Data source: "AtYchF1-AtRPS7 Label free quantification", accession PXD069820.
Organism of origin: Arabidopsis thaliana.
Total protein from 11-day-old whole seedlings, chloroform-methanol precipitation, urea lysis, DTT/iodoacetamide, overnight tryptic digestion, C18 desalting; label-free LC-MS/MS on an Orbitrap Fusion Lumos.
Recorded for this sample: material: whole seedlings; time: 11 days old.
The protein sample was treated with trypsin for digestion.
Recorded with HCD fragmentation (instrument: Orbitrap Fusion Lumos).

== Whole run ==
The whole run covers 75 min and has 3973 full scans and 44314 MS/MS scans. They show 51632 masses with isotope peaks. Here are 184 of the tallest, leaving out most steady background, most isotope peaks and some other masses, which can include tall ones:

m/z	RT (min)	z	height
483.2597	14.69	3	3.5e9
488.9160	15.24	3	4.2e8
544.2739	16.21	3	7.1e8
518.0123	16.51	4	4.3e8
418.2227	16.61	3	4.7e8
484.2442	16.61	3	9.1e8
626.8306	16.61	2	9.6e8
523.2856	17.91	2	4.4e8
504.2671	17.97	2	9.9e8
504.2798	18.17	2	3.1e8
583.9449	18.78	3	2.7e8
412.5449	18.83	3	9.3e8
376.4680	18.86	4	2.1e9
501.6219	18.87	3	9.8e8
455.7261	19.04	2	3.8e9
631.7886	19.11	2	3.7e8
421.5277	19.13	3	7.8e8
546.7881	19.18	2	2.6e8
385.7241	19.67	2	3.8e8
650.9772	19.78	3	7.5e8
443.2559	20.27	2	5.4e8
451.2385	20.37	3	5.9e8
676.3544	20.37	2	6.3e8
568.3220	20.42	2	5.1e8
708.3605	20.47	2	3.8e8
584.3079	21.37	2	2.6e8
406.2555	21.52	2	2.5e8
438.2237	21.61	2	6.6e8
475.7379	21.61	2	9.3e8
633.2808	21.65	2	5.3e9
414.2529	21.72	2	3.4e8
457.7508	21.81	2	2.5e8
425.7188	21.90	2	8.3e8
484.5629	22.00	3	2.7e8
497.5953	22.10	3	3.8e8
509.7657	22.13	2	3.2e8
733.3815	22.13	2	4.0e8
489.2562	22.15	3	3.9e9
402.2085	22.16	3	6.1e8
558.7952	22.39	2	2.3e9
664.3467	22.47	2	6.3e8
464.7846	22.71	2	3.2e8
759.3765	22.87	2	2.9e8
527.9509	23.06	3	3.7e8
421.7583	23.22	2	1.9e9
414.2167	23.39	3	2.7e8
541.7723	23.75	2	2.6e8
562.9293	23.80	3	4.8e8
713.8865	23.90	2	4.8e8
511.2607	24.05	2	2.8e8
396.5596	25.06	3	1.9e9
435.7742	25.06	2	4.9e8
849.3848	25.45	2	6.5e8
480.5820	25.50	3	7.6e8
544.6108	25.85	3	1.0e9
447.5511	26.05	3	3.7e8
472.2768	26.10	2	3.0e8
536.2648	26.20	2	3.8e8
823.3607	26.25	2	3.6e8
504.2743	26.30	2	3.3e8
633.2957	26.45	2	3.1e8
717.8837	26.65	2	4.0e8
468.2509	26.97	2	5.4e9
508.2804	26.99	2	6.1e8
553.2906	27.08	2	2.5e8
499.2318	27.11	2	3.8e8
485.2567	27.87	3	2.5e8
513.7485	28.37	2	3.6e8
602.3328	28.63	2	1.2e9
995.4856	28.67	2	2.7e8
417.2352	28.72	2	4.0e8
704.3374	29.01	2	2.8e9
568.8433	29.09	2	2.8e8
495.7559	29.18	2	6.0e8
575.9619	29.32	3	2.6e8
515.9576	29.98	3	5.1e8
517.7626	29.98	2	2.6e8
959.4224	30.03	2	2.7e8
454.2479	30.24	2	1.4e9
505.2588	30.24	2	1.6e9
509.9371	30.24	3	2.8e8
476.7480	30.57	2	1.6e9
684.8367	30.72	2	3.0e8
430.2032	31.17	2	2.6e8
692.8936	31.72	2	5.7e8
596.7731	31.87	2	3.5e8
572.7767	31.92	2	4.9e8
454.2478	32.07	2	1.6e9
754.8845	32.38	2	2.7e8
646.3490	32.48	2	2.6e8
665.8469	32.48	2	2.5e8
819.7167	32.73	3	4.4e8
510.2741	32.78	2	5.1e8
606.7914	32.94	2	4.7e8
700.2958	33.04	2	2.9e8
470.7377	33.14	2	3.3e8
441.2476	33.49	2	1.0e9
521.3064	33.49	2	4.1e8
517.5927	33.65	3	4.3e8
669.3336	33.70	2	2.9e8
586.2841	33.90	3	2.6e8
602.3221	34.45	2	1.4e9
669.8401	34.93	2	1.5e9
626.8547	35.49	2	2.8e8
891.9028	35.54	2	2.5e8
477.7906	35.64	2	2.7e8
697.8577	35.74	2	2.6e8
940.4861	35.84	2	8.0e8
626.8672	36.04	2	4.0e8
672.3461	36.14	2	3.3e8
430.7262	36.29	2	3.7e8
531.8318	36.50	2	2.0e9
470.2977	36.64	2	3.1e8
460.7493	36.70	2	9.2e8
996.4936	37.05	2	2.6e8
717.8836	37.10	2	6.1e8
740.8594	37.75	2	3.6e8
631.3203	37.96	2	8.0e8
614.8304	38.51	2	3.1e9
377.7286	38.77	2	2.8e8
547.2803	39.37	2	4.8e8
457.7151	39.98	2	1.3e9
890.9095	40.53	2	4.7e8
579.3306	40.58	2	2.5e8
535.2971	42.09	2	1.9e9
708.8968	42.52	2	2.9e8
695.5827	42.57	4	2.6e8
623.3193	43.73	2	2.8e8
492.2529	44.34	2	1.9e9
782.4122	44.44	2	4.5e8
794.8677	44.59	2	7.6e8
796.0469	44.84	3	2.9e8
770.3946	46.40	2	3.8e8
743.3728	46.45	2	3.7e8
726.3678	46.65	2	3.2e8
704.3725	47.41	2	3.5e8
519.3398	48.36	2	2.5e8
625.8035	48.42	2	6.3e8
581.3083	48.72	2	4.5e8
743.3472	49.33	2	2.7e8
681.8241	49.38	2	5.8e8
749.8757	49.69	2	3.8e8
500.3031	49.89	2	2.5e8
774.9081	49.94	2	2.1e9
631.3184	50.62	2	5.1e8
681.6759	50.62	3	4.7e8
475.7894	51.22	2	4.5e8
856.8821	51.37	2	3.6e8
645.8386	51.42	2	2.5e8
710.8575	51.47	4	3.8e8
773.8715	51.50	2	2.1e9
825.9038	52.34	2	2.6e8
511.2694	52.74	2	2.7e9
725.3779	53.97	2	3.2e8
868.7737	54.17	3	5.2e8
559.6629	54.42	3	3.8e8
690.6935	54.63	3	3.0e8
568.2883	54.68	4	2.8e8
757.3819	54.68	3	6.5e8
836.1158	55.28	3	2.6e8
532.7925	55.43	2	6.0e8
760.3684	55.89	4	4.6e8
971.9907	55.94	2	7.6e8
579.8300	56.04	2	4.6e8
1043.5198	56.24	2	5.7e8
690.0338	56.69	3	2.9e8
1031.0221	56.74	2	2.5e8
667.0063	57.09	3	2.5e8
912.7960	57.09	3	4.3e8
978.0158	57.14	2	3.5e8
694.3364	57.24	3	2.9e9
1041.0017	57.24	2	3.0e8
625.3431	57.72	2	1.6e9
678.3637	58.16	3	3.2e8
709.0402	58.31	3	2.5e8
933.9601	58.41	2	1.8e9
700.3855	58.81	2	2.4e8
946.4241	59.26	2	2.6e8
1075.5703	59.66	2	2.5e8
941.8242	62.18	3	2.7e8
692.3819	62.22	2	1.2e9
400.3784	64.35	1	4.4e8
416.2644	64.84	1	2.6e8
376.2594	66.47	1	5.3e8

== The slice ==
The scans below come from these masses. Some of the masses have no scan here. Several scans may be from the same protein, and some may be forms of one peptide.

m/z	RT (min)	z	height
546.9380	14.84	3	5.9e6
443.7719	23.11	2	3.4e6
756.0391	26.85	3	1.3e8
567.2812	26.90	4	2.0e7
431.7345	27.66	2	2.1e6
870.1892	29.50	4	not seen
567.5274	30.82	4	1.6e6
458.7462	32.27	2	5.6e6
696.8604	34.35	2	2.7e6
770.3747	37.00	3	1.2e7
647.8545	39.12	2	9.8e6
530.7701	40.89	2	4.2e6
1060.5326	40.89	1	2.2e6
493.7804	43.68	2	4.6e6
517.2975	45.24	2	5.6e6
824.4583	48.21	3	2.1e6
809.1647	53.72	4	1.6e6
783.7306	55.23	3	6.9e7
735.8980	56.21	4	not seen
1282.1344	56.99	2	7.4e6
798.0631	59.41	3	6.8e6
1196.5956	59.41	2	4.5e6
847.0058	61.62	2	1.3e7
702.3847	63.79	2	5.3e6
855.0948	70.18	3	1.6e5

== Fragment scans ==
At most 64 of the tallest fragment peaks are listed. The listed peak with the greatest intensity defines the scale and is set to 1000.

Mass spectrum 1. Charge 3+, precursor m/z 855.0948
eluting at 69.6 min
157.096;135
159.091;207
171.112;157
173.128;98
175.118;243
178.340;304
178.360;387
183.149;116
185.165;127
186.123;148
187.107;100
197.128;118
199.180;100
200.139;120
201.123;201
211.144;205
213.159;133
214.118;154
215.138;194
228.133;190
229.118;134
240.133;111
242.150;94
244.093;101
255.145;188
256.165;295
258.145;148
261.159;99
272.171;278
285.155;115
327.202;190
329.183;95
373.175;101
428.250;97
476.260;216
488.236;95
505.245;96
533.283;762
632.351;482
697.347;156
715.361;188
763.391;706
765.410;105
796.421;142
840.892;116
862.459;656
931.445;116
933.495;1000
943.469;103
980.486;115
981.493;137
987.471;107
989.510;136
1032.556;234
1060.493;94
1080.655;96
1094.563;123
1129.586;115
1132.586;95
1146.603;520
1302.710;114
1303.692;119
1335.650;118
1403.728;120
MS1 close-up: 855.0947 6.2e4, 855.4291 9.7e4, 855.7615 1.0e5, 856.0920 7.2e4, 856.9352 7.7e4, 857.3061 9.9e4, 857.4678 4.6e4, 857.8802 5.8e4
Peptide: GVVATTDAVEGC[Carbamidomethyl]TGVNVAVMVGGFPR
Reliability: 99%
Competing matches: none
Annotation: 157.096 -> b2, 171.112 -> int(VA), 175.118 -> y1, 186.123 -> int(VN-CO), 201.123 -> int(VE-CO), 214.118 -> int(VN), 229.118 -> int(VE), 240.133 -> int(TGV-H2O), 255.145 -> y2-NH3, 256.165 -> b3, 258.145 -> int(TGV), 272.171 -> y2, 285.155 -> int(NVA), 327.202 -> b4, 428.250 -> b5, 476.260 -> y4, 533.283 -> y5, 632.351 -> y6, 697.347 -> b8-H2O, 715.361 -> b8, 763.391 -> y7, 796.421 -> b9-H2O, 862.459 -> y8, 933.495 -> y9, 943.469 -> b10, 1032.556 -> y10, 1129.586 -> y11-NH3, 1146.603 -> y11

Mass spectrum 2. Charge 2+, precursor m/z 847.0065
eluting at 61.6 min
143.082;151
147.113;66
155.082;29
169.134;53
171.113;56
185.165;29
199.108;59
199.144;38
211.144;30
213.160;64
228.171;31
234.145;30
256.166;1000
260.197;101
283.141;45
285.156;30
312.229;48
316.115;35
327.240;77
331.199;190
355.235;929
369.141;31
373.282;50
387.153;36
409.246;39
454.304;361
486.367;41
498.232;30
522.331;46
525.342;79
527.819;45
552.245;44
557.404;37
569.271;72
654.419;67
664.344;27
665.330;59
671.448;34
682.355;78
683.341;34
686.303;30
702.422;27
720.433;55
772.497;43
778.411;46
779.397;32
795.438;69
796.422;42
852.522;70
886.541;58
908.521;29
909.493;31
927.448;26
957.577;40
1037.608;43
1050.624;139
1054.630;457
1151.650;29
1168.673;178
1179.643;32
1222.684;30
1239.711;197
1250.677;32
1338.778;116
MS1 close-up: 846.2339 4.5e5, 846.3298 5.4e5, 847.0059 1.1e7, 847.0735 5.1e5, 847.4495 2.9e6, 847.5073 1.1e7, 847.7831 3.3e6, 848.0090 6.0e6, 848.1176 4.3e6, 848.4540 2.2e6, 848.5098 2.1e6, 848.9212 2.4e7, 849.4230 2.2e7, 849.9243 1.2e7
Peptide: [Carbamyl]-VLVVANPANTNALILK
Reliability: 90%
Competing matches: none
Annotation: 143.082 -> b1, 147.113 -> y1, 171.113 -> int(VA), 185.165 -> int(LV-CO), 199.144 -> int(VV), 213.160 -> int(LV), 228.171 -> a2, 256.166 -> b2, 260.197 -> y2, 283.141 -> int(ANP), 285.156 -> int(VAN), 312.229 -> int(LVV), 327.240 -> a3, 355.235 -> b3, 373.282 -> y3, 454.304 -> b4, 486.367 -> y4, 498.232 -> int(PANTN), 525.342 -> b5, 527.819 -> y10^2+, 557.404 -> y5, 569.271 -> int(PANTNA), 654.419 -> y6-NH3, 671.448 -> y6, 772.497 -> y7, 886.541 -> y8, 957.577 -> y9, 1037.608 -> y10-NH3, 1054.630 -> y10, 1151.650 -> y11-NH3, 1168.673 -> y11, 1222.684 -> y12-NH3, 1239.711 -> y12, 1338.778 -> y13

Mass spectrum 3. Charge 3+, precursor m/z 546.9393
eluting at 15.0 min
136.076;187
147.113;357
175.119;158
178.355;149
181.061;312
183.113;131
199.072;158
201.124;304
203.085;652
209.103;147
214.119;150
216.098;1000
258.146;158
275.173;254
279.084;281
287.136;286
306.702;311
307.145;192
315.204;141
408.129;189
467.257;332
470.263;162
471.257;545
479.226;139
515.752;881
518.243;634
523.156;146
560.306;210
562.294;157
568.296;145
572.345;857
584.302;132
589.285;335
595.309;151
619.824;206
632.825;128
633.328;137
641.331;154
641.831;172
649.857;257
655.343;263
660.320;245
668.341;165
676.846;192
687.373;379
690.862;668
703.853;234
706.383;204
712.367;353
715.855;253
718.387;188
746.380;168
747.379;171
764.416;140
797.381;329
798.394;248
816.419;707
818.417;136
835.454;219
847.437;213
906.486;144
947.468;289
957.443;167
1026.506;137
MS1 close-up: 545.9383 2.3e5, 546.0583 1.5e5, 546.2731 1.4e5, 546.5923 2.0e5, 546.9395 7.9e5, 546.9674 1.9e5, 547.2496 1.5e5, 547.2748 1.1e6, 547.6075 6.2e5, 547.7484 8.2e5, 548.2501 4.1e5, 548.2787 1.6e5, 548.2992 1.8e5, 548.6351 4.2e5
Peptide: SQAAALEK[Carbamyl]HAAPNC[Carbamidomethyl]K
Reliability: 70%
Competing matches: none
Annotation: 147.113 -> y1, 199.072 -> b2-NH3, 214.119 -> int(AAA), 216.098 -> b2, 287.136 -> b3, 307.145 -> y2, 518.243 -> y4, 589.285 -> y5, 632.825 -> y11-NH3^2+, 633.328 -> y11-NH3^2+ M+1, 641.331 -> y11^2+, 641.831 -> y11^2+ M+1, 660.320 -> y6, 668.341 -> y12-NH3^2+, 676.846 -> y12^2+, 703.853 -> y13-NH3^2+, 712.367 -> y13^2+, 797.381 -> y7

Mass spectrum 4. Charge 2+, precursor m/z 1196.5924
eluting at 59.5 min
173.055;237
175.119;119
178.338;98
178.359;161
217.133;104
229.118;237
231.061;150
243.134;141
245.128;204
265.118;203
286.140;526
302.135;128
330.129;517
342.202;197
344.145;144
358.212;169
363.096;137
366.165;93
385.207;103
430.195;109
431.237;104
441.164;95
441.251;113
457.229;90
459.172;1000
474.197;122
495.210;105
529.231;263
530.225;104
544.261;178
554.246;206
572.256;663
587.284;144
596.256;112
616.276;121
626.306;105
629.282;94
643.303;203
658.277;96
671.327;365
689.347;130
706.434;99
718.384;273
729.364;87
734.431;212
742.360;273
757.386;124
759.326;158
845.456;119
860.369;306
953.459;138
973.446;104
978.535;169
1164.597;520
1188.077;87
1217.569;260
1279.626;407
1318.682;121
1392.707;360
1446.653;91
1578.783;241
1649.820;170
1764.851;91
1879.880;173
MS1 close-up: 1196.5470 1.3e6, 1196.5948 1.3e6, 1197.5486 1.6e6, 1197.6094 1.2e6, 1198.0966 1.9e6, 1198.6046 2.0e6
Peptide: [Carbamyl]-ELVKDDAWLDGEFISTVQQR
Reliability: 85%
Competing matches: none
Annotation: 173.055 -> b1, 175.119 -> y1, 286.140 -> b2, 385.207 -> b3, 430.195 -> int(KDDA), 431.237 -> y3, 643.303 -> b11^2+, 718.384 -> y6, 978.535 -> y8, 1164.597 -> y10, 1188.077 -> parent-NH3^2+, 1279.626 -> y11, 1392.707 -> y12, 1578.783 -> y13, 1649.820 -> y14, 1764.851 -> y15, 1879.880 -> y16

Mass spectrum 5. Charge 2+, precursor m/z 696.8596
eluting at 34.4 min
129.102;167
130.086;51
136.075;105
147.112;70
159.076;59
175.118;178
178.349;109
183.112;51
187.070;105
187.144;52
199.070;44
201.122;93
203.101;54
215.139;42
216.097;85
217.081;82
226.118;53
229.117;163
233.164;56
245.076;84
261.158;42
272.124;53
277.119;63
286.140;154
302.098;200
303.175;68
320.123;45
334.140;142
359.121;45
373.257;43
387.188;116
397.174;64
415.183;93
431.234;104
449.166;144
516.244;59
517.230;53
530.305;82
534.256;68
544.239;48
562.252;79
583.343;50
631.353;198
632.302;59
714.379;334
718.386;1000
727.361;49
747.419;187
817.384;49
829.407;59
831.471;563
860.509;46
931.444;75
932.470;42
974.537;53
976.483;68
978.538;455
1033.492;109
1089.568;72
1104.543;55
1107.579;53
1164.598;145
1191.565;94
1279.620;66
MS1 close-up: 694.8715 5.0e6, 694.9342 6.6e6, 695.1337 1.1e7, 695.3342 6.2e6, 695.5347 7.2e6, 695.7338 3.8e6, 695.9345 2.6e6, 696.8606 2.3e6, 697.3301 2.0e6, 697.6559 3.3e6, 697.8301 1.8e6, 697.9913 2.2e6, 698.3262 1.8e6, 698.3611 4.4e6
Against scan 4, the neutral mass is about 999.47 Da lighter. The peaks in common include that scan's y1, y3, y6, y8, y10 and y11.
Peptide: LDGEFISTVQQR
Reliability: 99%
Competing matches: none
Annotation: 159.076 -> int(GE-CO), 175.118 -> y1, 187.070 -> int(GE), 201.122 -> a2, 229.117 -> b2, 233.164 -> int(FI-CO), 261.158 -> int(FI), 277.119 -> int(EF), 286.140 -> b3, 302.098 -> int(DGE), 303.175 -> y2, 334.140 -> int(GEF), 387.188 -> a4, 397.174 -> b4-H2O, 415.183 -> b4, 431.234 -> y3, 449.166 -> int(DGEF), 530.305 -> y4, 534.256 -> a5, 544.239 -> b5-H2O, 562.252 -> b5, 631.353 -> y5, 718.386 -> y6, 831.471 -> y7, 978.538 -> y8, 1089.568 -> y9-H2O, 1107.579 -> y9, 1164.598 -> y10, 1279.620 -> y11

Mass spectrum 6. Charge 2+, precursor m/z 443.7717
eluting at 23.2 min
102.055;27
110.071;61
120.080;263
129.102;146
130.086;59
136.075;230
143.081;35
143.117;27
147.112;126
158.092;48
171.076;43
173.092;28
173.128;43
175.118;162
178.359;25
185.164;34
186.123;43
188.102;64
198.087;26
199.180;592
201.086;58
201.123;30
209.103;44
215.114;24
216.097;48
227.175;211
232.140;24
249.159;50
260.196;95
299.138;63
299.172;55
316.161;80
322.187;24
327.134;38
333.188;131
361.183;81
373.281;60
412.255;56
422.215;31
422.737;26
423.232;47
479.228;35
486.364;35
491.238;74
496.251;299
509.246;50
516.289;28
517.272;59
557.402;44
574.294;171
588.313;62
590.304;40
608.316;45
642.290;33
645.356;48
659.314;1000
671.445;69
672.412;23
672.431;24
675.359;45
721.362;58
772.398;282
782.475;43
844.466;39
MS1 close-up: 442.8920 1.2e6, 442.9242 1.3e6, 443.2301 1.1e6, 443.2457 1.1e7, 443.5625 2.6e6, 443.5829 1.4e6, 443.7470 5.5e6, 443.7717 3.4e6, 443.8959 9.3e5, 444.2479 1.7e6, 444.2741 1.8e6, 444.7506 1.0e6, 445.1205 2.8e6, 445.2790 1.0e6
Relative to scan 2, the neutral mass is about 806.47 Da lighter. Recurring here: scan 2's y1, y2, y3, y4, y5 and y6.
Peptide: NTNALILK
Reliability: 99%
Competing matches: none
Annotation: 129.102 -> y1-H2O, 130.086 -> y1-NH3, 147.112 -> y1, 188.102 -> a2, 198.087 -> b2-H2O, 216.097 -> b2, 260.196 -> y2, 373.281 -> y3, 486.364 -> y4, 496.251 -> b5-H2O, 557.402 -> y5, 671.445 -> y6

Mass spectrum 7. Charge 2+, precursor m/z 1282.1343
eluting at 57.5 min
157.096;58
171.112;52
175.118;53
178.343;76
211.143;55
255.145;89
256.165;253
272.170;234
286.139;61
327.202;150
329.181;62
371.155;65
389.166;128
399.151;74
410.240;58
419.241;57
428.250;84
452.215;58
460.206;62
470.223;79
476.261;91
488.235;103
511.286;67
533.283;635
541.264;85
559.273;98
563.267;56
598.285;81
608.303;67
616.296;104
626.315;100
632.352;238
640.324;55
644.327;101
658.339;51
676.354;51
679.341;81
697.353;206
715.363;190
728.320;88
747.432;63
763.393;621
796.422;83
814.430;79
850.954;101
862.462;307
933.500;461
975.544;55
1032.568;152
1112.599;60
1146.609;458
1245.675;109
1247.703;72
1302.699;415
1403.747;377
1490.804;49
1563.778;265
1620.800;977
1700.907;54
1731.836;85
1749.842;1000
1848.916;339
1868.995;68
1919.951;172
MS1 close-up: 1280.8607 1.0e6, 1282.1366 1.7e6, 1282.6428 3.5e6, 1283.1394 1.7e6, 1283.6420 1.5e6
Same neutral mass as scan 1, in a different charge state, but 12 min earlier. Recurring here: scan 1's y4, y5, y6, y7, y8, y9, y10 and y11.
Peptide: GVVATTDAVEGC[Carbamidomethyl]TGVNVAVMVGGFPR
Reliability: 99%
Competing matches: none
Annotation: 157.096 -> b2, 171.112 -> int(VA), 175.118 -> y1, 255.145 -> y2-NH3, 256.165 -> b3, 272.170 -> y2, 286.139 -> int(DAV), 327.202 -> b4, 389.166 -> int(ATTD), 410.240 -> b5-H2O, 419.241 -> y3, 428.250 -> b5, 476.261 -> y4, 511.286 -> b6-H2O, 533.283 -> y5, 626.315 -> b7-H2O, 632.352 -> y6, 644.327 -> b7, 697.353 -> b8-H2O, 715.363 -> b8, 763.393 -> y7, 796.422 -> b9-H2O, 814.430 -> b9, 862.462 -> y8, 933.500 -> y9, 1032.568 -> y10, 1146.609 -> y11, 1245.675 -> y12, 1302.699 -> y13, 1403.747 -> y14, 1563.778 -> y15, 1620.800 -> y16, 1731.836 -> y17-H2O, 1749.842 -> y17, 1848.916 -> y18, 1919.951 -> y19

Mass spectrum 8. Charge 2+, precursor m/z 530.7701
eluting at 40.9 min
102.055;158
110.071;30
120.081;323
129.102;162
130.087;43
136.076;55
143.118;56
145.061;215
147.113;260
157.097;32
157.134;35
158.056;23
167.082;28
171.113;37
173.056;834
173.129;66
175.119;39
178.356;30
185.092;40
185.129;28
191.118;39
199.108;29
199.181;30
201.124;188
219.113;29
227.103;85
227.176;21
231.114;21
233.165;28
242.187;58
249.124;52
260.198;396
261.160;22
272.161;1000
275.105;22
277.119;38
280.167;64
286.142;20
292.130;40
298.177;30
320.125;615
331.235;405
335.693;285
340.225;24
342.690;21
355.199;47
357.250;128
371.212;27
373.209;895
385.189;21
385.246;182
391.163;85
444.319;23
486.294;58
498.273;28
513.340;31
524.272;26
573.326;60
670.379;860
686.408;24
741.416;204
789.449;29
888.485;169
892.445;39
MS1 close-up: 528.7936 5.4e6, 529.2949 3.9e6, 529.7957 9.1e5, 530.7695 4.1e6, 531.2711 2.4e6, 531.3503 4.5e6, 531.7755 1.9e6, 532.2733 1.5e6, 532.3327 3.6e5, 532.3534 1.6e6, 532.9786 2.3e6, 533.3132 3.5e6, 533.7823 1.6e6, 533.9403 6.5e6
Peptide: [Carbamyl]-EFAPSIPEK
Reliability: 90%
Competing matches: none
Annotation: 102.055 -> imm E, 120.081 -> imm F, 129.102 -> y1-H2O, 130.087 -> y1-NH3, 145.061 -> a1, 147.113 -> y1, 157.097 -> int(PS-CO), 167.082 -> int(PS-H2O), 173.056 -> b1, 173.129 -> int(SI-CO), 185.092 -> int(PS), 191.118 -> int(FA-CO), 199.108 -> int(PE-CO), 201.124 -> int(SI), 219.113 -> int(FA), 227.103 -> int(PE), 280.167 -> int(PSI-H2O), 292.130 -> a2, 298.177 -> int(PSI), 320.125 -> b2, 335.693 -> y6^2+, 355.199 -> y3-H2O, 371.212 -> y7^2+, 373.209 -> y3, 391.163 -> b3, 486.294 -> y4, 524.272 -> int(PSIPE), 573.326 -> y5, 670.379 -> y6, 741.416 -> y7, 888.485 -> y8

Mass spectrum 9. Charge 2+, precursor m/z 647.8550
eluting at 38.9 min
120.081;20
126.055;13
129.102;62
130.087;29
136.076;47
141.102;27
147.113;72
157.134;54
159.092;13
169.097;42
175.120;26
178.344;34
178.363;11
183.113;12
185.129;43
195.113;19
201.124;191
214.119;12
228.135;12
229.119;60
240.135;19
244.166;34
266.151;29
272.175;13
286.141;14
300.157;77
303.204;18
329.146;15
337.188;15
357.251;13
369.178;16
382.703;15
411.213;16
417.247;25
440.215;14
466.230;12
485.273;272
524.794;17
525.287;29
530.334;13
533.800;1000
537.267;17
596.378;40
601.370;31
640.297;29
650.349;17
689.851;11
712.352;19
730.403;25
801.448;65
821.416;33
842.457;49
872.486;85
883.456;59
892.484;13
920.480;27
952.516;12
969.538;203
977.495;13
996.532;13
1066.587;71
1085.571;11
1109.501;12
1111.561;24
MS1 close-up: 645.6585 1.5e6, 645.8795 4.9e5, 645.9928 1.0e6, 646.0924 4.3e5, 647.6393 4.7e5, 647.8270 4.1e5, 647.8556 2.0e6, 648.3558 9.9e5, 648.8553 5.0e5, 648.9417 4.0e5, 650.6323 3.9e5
Peptide: DIPPAAEALNGVK
Reliability: 99%
Competing matches: none
Annotation: 129.102 -> y1-H2O, 130.087 -> y1-NH3, 141.102 -> int(PA-CO), 147.113 -> y1, 157.134 -> int(AL-CO), 169.097 -> int(PA), 185.129 -> int(AL), 195.113 -> int(PP), 201.124 -> a2, 228.135 -> int(LN), 229.119 -> b2, 240.135 -> int(PAA), 266.151 -> int(PPA), 303.204 -> y3, 337.188 -> int(PPAA), 369.178 -> int(PAAE), 417.247 -> y4, 440.215 -> int(PAAEA), 466.230 -> int(PPAAE), 485.273 -> y10^2+, 524.794 -> y11-H2O^2+, 525.287 -> y11-NH3^2+, 530.334 -> y5, 533.800 -> y11^2+, 537.267 -> int(PPAAEA), 601.370 -> y6, 801.448 -> y8, 872.486 -> y9, 952.516 -> y10-NH3, 969.538 -> y10, 1066.587 -> y11

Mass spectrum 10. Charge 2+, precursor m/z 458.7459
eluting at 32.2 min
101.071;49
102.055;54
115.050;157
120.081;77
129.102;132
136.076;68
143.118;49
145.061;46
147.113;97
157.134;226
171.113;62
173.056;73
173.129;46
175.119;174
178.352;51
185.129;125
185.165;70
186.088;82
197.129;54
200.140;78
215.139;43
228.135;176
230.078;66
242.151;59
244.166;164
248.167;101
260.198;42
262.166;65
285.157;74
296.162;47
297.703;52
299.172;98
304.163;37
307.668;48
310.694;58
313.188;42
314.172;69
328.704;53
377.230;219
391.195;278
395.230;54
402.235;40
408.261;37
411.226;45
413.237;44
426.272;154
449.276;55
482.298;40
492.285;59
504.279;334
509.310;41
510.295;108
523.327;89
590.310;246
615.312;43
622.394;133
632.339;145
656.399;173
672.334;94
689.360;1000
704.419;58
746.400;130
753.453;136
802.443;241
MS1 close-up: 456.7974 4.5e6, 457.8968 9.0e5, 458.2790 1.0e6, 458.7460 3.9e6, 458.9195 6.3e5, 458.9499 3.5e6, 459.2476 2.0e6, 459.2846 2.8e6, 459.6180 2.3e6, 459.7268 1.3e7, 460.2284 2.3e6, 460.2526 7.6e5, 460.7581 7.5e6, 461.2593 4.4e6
Peptide: [Carbamyl]-ALGQISER
Reliability: 85%
Competing matches: none
Annotation: 101.071 -> imm Q, 102.055 -> imm E, 115.050 -> b1, 143.118 -> int(LG-CO), 171.113 -> int(LG), 175.119 -> y1, 186.088 -> int(GQ), 200.140 -> a2, 228.135 -> b2, 242.151 -> int(QI), 285.157 -> b3, 299.172 -> int(LGQ), 304.163 -> y2, 307.668 -> y5-H2O^2+, 391.195 -> y3, 504.279 -> y4, 615.312 -> y5-NH3, 632.339 -> y5, 672.334 -> y6-NH3, 689.360 -> y6, 802.443 -> y7

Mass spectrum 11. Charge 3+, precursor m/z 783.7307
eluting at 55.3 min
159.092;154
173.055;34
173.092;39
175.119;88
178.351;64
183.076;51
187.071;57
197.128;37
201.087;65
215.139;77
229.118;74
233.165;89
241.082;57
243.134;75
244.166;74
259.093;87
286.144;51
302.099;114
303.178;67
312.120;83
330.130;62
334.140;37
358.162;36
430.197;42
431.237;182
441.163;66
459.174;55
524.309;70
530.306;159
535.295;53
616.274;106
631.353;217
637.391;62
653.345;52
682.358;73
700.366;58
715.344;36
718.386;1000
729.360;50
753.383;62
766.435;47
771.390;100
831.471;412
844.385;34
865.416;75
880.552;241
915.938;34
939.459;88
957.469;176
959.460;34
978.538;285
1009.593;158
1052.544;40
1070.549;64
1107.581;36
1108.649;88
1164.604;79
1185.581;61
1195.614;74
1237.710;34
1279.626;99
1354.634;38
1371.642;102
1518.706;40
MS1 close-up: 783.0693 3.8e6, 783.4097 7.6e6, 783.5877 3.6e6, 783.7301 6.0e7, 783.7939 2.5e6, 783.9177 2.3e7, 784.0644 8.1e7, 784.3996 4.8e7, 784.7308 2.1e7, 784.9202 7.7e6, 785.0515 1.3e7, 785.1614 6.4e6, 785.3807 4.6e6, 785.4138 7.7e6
Relative to scan 4, the neutral mass is about 43.00 Da lighter. Shared peaks include scan 4's y1, y3, y6, y8, y10 and y11. Moved by the same mass: that scan's b2 to 243.134.
Peptide: ELVKDDAWLDGEFISTVQQR
Reliability: 99%
Competing matches: none
Annotation: 159.092 -> imm W, 173.055 -> int(DG), 175.119 -> y1, 187.071 -> int(DA), 215.139 -> a2, 229.118 -> int(LD), 243.134 -> b2, 302.099 -> int(DDA), 303.178 -> y2, 334.140 -> int(GEF), 430.197 -> int(KDDA), 431.237 -> y3, 530.306 -> y4, 631.353 -> y5, 718.386 -> y6, 753.383 -> b7-H2O, 771.390 -> b7, 831.471 -> y7, 939.459 -> b8-H2O, 957.469 -> b8, 978.538 -> y8, 1052.544 -> b9-H2O, 1070.549 -> b9, 1107.581 -> y9, 1164.604 -> y10, 1185.581 -> b10, 1279.626 -> y11, 1371.642 -> b12, 1518.706 -> b13
Probably co-isolated: EAEEVEPILEALPK [z=2] - 201.087 -> b2, 244.166 -> y2, 330.130 -> b3, 459.174 -> b4, 880.552 -> y8, 1009.593 -> y9, 1237.710 -> y11

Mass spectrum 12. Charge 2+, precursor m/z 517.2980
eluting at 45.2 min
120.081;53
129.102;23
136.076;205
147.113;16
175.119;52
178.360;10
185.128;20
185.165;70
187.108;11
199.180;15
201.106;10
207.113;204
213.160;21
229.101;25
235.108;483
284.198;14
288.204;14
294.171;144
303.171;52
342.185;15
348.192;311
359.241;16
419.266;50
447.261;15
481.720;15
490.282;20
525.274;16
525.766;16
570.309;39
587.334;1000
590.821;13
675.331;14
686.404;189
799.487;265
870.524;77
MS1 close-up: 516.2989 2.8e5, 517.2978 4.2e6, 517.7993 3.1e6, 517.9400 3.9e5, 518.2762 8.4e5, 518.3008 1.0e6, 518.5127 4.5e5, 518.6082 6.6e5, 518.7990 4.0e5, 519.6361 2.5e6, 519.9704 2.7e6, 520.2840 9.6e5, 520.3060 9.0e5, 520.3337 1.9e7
Peptide: YALVPMIAR
Reliability: 99%
Competing matches: none
Annotation: 136.076 -> imm Y, 175.119 -> y1, 185.128 -> int(AL), 185.165 -> int(LV-CO), 201.106 -> int(PM-CO), 207.113 -> a2, 213.160 -> int(LV), 229.101 -> int(PM), 235.108 -> b2, 284.198 -> int(ALV), 294.171 -> y5^2+, 342.185 -> int(PMI), 348.192 -> b3, 359.241 -> y3, 419.266 -> a4, 447.261 -> b4, 490.282 -> y4, 570.309 -> y5-NH3, 587.334 -> y5, 686.404 -> y6, 799.487 -> y7, 870.524 -> y8

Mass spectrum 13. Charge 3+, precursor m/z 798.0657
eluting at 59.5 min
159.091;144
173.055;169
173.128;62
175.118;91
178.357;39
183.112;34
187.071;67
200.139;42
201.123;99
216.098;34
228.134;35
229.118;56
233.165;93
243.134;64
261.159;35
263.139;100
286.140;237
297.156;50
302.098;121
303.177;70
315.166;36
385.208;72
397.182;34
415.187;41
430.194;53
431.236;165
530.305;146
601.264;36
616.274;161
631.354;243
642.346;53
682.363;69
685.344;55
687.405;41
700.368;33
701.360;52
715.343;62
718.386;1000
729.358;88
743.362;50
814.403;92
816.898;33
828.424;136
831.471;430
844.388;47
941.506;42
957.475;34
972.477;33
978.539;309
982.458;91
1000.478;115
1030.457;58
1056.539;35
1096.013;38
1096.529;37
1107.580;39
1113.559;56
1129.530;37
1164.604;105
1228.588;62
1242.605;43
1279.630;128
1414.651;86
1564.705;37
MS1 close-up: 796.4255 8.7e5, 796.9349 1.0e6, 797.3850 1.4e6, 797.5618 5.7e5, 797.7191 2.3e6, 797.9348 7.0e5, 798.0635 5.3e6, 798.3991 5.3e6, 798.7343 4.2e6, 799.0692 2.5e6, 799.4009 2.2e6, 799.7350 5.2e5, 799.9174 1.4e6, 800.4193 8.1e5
The same neutral mass as scan 4, at another charge and at about the same time. Shared peaks include scan 4's b2, b3, y1, y3, y6, y8, y10 and y11.
Peptide: [Carbamyl]-ELVKDDAWLDGEFISTVQQR
Reliability: 85%
Competing matches: none
Annotation: 159.091 -> imm W, 173.055 -> b1, 173.128 -> int(IS-CO), 175.118 -> y1, 183.112 -> int(IS-H2O), 187.071 -> int(DA), 200.139 -> int(VQ-CO), 201.123 -> int(IS), 228.134 -> int(VQ), 229.118 -> int(LD), 233.165 -> int(FI-CO), 261.159 -> int(FI), 286.140 -> b2, 302.098 -> int(DDA), 303.177 -> y2, 385.208 -> b3, 415.187 -> int(LDGE), 430.194 -> int(KDDA), 431.236 -> y3, 530.305 -> y4, 631.354 -> y5, 700.368 -> y6-H2O, 701.360 -> y6-NH3, 718.386 -> y6, 743.362 -> b6, 814.403 -> b7, 816.898 -> y14-NH3^2+, 831.471 -> y7, 972.477 -> b17-H2O^2+, 978.539 -> y8, 982.458 -> b8-H2O, 1000.478 -> b8, 1096.529 -> b9-NH3, 1107.580 -> y9, 1113.559 -> b9, 1164.604 -> y10, 1228.588 -> b10, 1279.630 -> y11, 1414.651 -> b12

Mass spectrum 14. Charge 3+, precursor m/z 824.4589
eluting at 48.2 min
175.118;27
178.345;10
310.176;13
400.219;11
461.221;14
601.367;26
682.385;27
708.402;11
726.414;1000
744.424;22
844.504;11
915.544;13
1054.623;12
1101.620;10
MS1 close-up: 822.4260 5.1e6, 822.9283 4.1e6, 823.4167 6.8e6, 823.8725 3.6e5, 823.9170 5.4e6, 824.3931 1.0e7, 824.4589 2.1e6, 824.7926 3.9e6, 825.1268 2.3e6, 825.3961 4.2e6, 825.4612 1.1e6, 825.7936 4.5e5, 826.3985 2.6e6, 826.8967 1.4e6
Peptide: [Carbamyl]-HAAPNC[Carbamidomethyl]KVLVVANPANTNALILK
Reliability: 30%
Competing matches: HAAPNC[Carbamidomethyl]K[Carbamyl]VLVVANPANTNALILK (5%)
The peaks do not settle the modification site.
Annotation, assuming the first: 461.221 -> b8^2+, 1054.623 -> y10, 1101.620 -> y21-H2O^2+

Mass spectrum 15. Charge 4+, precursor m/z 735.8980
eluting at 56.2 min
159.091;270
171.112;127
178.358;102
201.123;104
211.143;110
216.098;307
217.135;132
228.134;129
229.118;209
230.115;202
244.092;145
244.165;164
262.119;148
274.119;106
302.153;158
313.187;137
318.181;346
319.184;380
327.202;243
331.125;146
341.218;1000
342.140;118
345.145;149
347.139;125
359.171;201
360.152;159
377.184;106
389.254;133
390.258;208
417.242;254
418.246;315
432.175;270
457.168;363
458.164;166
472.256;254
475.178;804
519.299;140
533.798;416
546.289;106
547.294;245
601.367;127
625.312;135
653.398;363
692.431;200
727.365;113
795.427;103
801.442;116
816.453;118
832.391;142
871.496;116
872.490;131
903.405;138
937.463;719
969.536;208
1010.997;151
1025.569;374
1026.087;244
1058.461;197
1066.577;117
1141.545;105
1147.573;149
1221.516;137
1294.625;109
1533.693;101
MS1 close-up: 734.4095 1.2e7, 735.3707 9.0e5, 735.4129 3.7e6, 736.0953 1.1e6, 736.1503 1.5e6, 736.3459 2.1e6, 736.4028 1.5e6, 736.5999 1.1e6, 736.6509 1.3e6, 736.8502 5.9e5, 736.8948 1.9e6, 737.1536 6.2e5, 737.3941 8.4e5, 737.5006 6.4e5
Peptide: [Carbamidomethyl]-GIMLGADQPVILHMLDIPPAAEALNGVK
Reliability: 25%
Competing matches: GIMLGADQPVILH[Carbamidomethyl]MLDIPPAAEALNGVK (5%)
The peaks do not settle the modification site.
Annotation, assuming the first: 228.134 -> b2, 359.171 -> b3, 417.242 -> y4, 472.256 -> b4, 533.798 -> y11^2+, 601.367 -> y6, 801.442 -> y8, 872.490 -> y9, 969.536 -> y10, 1066.577 -> y11

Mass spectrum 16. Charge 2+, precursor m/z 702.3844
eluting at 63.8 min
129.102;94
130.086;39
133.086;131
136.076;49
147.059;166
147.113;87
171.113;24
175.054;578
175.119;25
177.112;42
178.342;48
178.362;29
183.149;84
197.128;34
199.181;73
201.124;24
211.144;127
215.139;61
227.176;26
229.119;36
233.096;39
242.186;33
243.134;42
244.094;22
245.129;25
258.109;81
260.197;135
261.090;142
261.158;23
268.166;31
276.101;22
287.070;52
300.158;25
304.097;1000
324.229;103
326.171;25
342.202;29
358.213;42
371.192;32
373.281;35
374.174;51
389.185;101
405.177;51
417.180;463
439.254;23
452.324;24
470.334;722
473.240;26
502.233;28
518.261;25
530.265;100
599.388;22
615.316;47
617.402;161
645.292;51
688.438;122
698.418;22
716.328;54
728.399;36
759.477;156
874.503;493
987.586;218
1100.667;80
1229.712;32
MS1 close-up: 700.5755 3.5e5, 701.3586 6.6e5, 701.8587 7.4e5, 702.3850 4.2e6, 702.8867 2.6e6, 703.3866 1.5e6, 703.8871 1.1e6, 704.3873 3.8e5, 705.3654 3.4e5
Peptide: [Carbamyl]-MELIDAAFPLLK
Reliability: 90%
Competing matches: none
Annotation: 129.102 -> y1-H2O, 130.086 -> y1-NH3, 147.059 -> a1, 147.113 -> y1, 175.054 -> b1, 183.149 -> int(PL-CO), 199.181 -> int(LI-CO), 201.124 -> int(ID-CO), 211.144 -> int(PL), 215.139 -> int(EL-CO), 227.176 -> int(LI), 229.119 -> int(ID), 242.186 -> y2-H2O, 243.134 -> int(EL), 245.129 -> int(FP), 258.109 -> int(DAA), 260.197 -> y2, 276.101 -> a2, 300.158 -> int(IDA), 304.097 -> b2, 324.229 -> int(PLL), 342.202 -> int(LID), 358.213 -> int(FPL), 371.192 -> int(IDAA), 373.281 -> y3, 389.185 -> a3, 405.177 -> int(DAAF), 417.180 -> b3, 452.324 -> y4-H2O, 470.334 -> y4, 530.265 -> b4, 617.402 -> y5, 645.292 -> b5, 688.438 -> y6, 716.328 -> b6, 759.477 -> y7, 874.503 -> y8, 987.586 -> y9, 1100.667 -> y10, 1229.712 -> y11

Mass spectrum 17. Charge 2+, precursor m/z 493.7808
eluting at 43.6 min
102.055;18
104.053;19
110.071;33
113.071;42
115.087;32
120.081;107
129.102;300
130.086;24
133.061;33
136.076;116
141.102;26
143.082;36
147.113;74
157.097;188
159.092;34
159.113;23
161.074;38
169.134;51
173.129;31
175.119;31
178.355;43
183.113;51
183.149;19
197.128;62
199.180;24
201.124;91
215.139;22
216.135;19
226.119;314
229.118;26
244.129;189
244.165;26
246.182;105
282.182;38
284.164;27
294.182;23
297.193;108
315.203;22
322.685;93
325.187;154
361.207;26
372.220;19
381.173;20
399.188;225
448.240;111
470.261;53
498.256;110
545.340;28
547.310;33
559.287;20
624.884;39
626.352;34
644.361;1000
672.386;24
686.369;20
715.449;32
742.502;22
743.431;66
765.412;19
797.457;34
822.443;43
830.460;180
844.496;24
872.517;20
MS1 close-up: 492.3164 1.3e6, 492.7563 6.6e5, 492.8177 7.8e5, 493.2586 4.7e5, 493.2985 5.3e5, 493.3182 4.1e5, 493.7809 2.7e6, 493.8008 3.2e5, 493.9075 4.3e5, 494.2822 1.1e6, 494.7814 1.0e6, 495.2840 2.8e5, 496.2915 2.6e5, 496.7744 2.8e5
Peptide: [Carbamyl]-LSVPVSDVK
Reliability: 80%
Competing matches: none
Annotation: 129.102 -> a1, 130.086 -> y1-NH3, 147.113 -> y1, 157.097 -> b1, 169.134 -> int(VP-CO), 197.128 -> int(VP), 216.135 -> a2, 226.119 -> b2-H2O, 244.129 -> b2, 246.182 -> y2, 315.203 -> a3, 322.685 -> y6^2+, 325.187 -> b3-H2O, 361.207 -> y3, 372.220 -> y7^2+, 399.188 -> int(PVSD), 448.240 -> y4, 498.256 -> int(PVSDV), 547.310 -> y5, 626.352 -> b6, 644.361 -> y6, 743.431 -> y7, 822.443 -> b8-H2O, 830.460 -> y8

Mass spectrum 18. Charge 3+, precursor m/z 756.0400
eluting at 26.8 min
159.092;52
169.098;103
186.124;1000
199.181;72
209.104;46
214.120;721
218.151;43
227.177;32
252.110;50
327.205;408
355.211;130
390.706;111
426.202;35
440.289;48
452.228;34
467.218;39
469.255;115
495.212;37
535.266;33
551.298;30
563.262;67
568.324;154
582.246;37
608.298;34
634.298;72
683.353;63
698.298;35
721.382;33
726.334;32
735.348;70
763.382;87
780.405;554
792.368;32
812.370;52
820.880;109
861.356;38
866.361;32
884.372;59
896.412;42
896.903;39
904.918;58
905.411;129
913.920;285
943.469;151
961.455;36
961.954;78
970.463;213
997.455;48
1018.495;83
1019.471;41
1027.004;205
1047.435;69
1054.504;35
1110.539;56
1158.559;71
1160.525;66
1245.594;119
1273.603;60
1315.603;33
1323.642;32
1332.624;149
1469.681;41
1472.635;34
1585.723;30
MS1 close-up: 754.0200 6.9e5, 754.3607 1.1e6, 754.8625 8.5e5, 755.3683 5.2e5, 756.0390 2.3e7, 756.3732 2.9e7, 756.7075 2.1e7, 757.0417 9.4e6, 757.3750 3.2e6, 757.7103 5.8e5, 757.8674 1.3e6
Peptide: NVIIWGNHSSSQYPDVNHAK
Reliability: 99%
Competing matches: none
Annotation: 159.092 -> imm W, 186.124 -> a2, 199.181 -> int(II-CO), 209.104 -> int(HA), 214.120 -> b2, 218.151 -> y2, 227.177 -> int(II), 252.110 -> int(NH), 327.205 -> b3, 355.211 -> y3, 390.706 -> y7^2+, 426.202 -> int(PDVN), 440.289 -> b4, 452.228 -> y4-NH3, 469.255 -> y4, 495.212 -> int(WGNH), 551.298 -> y5-NH3, 563.262 -> int(PDVNH), 568.324 -> y5, 634.298 -> int(PDVNHA), 683.353 -> y6, 726.334 -> y13-H2O^2+, 735.348 -> y13^2+, 763.382 -> y7-NH3, 780.405 -> y7, 792.368 -> y14^2+, 812.370 -> y15-NH3^2+, 820.880 -> y15^2+, 904.918 -> y16-H2O^2+, 905.411 -> y16-NH3^2+, 913.920 -> y16^2+, 943.469 -> y8, 961.455 -> y17-H2O^2+, 961.954 -> y17-NH3^2+, 970.463 -> y17^2+, 1018.495 -> y18-NH3^2+, 1027.004 -> y18^2+, 1054.504 -> y9-NH3, 1158.559 -> y10, 1245.594 -> y11, 1315.603 -> y12-NH3, 1323.642 -> b12, 1332.624 -> y12, 1469.681 -> y13

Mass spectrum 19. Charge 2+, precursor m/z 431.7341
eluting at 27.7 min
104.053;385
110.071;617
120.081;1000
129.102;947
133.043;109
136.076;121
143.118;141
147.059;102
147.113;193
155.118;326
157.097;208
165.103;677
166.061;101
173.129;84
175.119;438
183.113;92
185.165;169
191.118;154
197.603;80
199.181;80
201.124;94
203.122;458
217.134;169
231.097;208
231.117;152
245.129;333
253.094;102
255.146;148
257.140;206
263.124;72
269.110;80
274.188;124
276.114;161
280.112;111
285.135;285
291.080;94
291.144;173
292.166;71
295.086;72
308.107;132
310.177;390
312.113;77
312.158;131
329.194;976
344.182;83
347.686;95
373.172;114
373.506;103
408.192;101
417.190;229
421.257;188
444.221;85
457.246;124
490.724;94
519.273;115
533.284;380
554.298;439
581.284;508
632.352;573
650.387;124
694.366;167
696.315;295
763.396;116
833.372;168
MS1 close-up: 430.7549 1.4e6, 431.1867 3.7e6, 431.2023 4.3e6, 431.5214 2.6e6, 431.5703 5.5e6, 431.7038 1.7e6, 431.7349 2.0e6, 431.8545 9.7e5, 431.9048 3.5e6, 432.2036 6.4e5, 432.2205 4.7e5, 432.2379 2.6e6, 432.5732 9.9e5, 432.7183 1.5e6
Against scan 7, the neutral mass is about 1700.80 Da lighter. Recurring here: that scan's y1, y5, y6 and y7.
Peptide: VMVGGFPR
Reliability: 99%
Competing matches: none
Annotation: 104.053 -> imm M, 120.081 -> imm F, 175.119 -> y1, 203.122 -> a2, 231.117 -> b2, 255.146 -> y2-NH3, 533.284 -> y5, 632.352 -> y6, 763.396 -> y7

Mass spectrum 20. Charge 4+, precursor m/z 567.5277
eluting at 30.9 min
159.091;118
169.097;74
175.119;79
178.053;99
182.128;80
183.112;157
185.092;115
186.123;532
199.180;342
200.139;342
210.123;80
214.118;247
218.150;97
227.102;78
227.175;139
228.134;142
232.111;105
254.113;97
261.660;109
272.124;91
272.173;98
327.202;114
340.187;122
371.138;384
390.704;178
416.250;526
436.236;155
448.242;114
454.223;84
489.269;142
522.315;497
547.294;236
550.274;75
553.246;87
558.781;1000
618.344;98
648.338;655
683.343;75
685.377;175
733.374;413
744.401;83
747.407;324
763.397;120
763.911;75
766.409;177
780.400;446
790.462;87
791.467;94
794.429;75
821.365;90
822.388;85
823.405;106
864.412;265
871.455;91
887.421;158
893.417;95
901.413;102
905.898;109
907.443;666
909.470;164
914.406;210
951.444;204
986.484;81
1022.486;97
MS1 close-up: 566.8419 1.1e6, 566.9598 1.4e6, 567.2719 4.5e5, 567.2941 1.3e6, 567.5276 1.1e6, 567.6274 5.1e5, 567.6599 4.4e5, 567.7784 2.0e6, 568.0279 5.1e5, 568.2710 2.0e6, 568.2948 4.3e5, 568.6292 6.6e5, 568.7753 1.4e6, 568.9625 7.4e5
Relative to scan 18, the neutral mass is about 0.98 Da heavier. Shared peaks include scan 18's b2, b3, y2, y6, y7 and y7^2+. Shifted by that mass, divided by the ion's charge: that scan's y15^2+ to 821.365, y16^2+ to 914.406.
Peptide: NVIIWGN[Deamidated]HSSSQYPDVNHAK
Reliability: 70%
Competing matches: NVIIWGNHSSSQ[Deamidated]YPDVNHAK (15%)
The peaks do not settle the modification site.
Annotation, assuming the first: 159.091 -> imm W, 186.123 -> a2, 200.139 -> y2-H2O, 214.118 -> b2, 218.150 -> y2, 327.202 -> b3, 390.704 -> y7^2+, 683.343 -> y6, 780.400 -> y7, 821.365 -> y15^2+, 905.898 -> y16-NH3^2+, 914.406 -> y16^2+

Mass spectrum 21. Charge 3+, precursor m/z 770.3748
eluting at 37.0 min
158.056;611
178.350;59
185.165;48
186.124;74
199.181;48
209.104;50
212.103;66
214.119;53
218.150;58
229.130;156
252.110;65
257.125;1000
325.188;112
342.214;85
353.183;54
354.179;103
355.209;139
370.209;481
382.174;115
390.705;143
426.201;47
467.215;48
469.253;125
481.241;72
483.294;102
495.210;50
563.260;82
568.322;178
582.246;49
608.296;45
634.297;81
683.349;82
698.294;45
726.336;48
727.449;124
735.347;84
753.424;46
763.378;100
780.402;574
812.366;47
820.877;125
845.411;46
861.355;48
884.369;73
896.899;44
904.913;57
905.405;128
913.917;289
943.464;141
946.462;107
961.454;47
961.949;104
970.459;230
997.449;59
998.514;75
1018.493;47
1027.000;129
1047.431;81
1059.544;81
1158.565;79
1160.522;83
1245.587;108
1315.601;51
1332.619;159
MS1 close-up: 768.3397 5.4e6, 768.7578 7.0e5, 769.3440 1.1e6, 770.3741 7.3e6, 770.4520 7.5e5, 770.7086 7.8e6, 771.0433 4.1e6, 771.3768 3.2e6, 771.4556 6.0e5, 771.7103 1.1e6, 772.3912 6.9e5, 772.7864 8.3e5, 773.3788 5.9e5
Against scan 18, the neutral mass is about 43.00 Da heavier. Recurring here: that scan's y10, y11, y12, y13^2+, y15^2+, y16^2+, y17^2+ and y18^2+. Moved by the same mass: that scan's b2 to 257.125, b3 to 370.209, b4 to 483.294.
Peptide: [Carbamyl]-NVIIWGNHSSSQYPDVNHAK
Reliability: 90%
Competing matches: none
Annotation: 158.056 -> b1, 186.124 -> int(VN-CO), 209.104 -> int(HA), 214.119 -> int(VN), 218.150 -> y2, 229.130 -> a2, 252.110 -> int(NH), 257.125 -> b2, 342.214 -> a3, 353.183 -> b3-NH3, 355.209 -> y3, 370.209 -> b3, 390.705 -> y7^2+, 426.201 -> int(PDVN), 469.253 -> y4, 483.294 -> b4, 495.210 -> int(WGNH), 563.260 -> int(PDVNH), 568.322 -> y5, 634.297 -> int(PDVNHA), 683.349 -> y6, 726.336 -> y13-H2O^2+, 735.347 -> y13^2+, 763.378 -> y7-NH3, 780.402 -> y7, 812.366 -> y15-NH3^2+, 820.877 -> y15^2+, 904.913 -> y16-H2O^2+, 905.405 -> y16-NH3^2+, 913.917 -> y16^2+, 943.464 -> y8, 961.454 -> y17-H2O^2+, 961.949 -> y17-NH3^2+, 970.459 -> y17^2+, 1018.493 -> y18-NH3^2+, 1027.000 -> y18^2+, 1158.565 -> y10, 1245.587 -> y11, 1315.601 -> y12-NH3, 1332.619 -> y12

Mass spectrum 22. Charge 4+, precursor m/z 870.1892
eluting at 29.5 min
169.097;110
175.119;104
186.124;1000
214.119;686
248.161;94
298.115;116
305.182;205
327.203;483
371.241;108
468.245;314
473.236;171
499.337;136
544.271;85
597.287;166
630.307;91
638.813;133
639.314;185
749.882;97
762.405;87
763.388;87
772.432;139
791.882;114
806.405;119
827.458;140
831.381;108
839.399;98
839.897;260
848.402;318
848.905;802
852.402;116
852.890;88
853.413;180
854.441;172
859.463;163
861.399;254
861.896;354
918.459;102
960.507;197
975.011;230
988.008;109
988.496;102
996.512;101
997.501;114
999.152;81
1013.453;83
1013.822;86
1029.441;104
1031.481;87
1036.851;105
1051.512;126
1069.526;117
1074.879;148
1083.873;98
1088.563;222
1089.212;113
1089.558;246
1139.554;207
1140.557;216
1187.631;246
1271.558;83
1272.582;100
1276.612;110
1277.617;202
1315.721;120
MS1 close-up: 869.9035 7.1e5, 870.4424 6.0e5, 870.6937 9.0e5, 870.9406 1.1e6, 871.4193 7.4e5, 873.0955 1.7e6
Peptide: none found

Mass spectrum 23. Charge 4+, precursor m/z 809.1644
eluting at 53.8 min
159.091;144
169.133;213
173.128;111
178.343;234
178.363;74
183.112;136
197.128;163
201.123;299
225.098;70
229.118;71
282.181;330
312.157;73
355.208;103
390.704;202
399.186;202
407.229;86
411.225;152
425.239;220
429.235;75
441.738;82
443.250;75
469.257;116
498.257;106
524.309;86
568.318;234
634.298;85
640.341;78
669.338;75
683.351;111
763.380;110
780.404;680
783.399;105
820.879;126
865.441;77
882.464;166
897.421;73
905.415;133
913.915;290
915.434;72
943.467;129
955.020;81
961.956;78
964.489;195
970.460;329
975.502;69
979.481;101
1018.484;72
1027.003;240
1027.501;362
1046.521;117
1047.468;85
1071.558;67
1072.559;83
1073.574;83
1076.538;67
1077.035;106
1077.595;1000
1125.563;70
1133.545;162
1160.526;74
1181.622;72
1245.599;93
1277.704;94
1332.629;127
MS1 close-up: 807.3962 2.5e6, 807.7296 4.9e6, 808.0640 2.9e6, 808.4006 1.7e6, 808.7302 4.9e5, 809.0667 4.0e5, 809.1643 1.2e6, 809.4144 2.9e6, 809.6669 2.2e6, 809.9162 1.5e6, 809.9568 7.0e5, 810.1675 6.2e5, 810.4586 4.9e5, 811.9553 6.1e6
Relative to scan 21, this peptide measures about 924.53 Da heavier. Recurring here: that scan's y7^2+, y8, y11, y12, y15^2+, y16^2+, y17^2+ and y18^2+.
Peptide: LSVPVSDVK[Carbamyl]NVIIWGNHSSSQYPDVNHAK
Reliability: 80%
Competing matches: none
Annotation: 159.091 -> imm W, 169.133 -> int(VP-CO), 173.128 -> a2, 183.112 -> b2-H2O, 197.128 -> int(VP), 201.123 -> b2, 225.098 -> int(HS), 282.181 -> b3-H2O, 312.157 -> int(PDV), 355.208 -> y3, 390.704 -> y7^2+, 399.186 -> int(PVSD), 469.257 -> y4, 498.257 -> int(PVSDV), 568.318 -> y5, 634.298 -> int(PDVNHA), 683.351 -> y6, 763.380 -> y7-NH3, 780.404 -> y7, 820.879 -> y15^2+, 905.415 -> y16-NH3^2+, 913.915 -> y16^2+, 943.467 -> y8, 961.956 -> y17-NH3^2+, 970.460 -> y17^2+, 1018.484 -> y18-NH3^2+, 1027.003 -> y18^2+, 1027.501 -> y18^2+ M+1, 1076.538 -> y19^2+, 1077.035 -> y19^2+ M+1, 1133.545 -> y20^2+, 1245.599 -> y11, 1277.704 -> b12-NH3, 1332.629 -> y12

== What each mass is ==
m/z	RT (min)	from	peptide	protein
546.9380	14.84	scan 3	SQAAALEK[Carbamyl]HAAPNC[Carbamidomethyl]K (uncertain)	MDH1, if the peptide is right
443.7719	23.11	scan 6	NTNALILK	MDH1 (or a close relative)
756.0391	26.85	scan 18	NVIIWGNHSSSQYPDVNHAK	MDH1
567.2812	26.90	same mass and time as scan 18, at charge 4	NVIIWGNHSSSQYPDVNHAK	MDH1
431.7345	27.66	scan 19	VMVGGFPR	MDH1 (or a close relative)
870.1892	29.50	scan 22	not assigned	-
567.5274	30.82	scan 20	NVIIWGN[Deamidated]HSSSQYPDVNHAK (uncertain)	MDH1, if the peptide is right
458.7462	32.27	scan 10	[Carbamyl]-ALGQISER	MDH1
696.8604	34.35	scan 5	LDGEFISTVQQR	MDH1
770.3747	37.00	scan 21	[Carbamyl]-NVIIWGNHSSSQYPDVNHAK	MDH1
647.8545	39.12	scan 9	DIPPAAEALNGVK	MDH1
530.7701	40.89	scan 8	[Carbamyl]-EFAPSIPEK	MDH1 (or a close relative)
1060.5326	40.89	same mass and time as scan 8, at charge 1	[Carbamyl]-EFAPSIPEK	MDH1 (or a close relative)
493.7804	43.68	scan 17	[Carbamyl]-LSVPVSDVK (uncertain)	MDH1 (or a close relative), if the peptide is right
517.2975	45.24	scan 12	YALVPMIAR	MDH1 (or a close relative)
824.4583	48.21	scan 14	[Carbamyl]-HAAPNC[Carbamidomethyl]KVLVVANPANTNALILK (only a guess)	MDH1 (or a close relative), if the peptide is right
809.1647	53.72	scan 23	LSVPVSDVK[Carbamyl]NVIIWGNHSSSQYPDVNHAK (uncertain)	MDH1, if the peptide is right
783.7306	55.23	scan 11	ELVKDDAWLDGEFISTVQQR	MDH1
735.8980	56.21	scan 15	[Carbamidomethyl]-GIMLGADQPVILHMLDIPPAAEALNGVK (only a guess)	MDH1, if the peptide is right
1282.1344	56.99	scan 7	GVVATTDAVEGC[Carbamidomethyl]TGVNVAVMVGGFPR	MDH1
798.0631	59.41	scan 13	[Carbamyl]-ELVKDDAWLDGEFISTVQQR	MDH1
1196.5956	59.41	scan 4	[Carbamyl]-ELVKDDAWLDGEFISTVQQR	MDH1
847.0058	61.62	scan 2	[Carbamyl]-VLVVANPANTNALILK	MDH1 (or a close relative)
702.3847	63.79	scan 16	[Carbamyl]-MELIDAAFPLLK	MDH1
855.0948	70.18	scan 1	GVVATTDAVEGC[Carbamidomethyl]TGVNVAVMVGGFPR	MDH1

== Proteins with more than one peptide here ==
- Scans 1, 2, 4, 5, 6, 7, 8, 9, 10, 11, 12, 13, 16, 18, 19 and 21: 12 peptides of Malate dehydrogenase 1, cytoplasmic (MDH1, P93819). These scans cover residues 19-27, 43-93, 127-151, 164-171, 181-200 and 212-231 of its 332 residues. 5 of the peptides could also come from a close relative. Scans 3, 14, 15, 17, 20 and 23 may belong here too.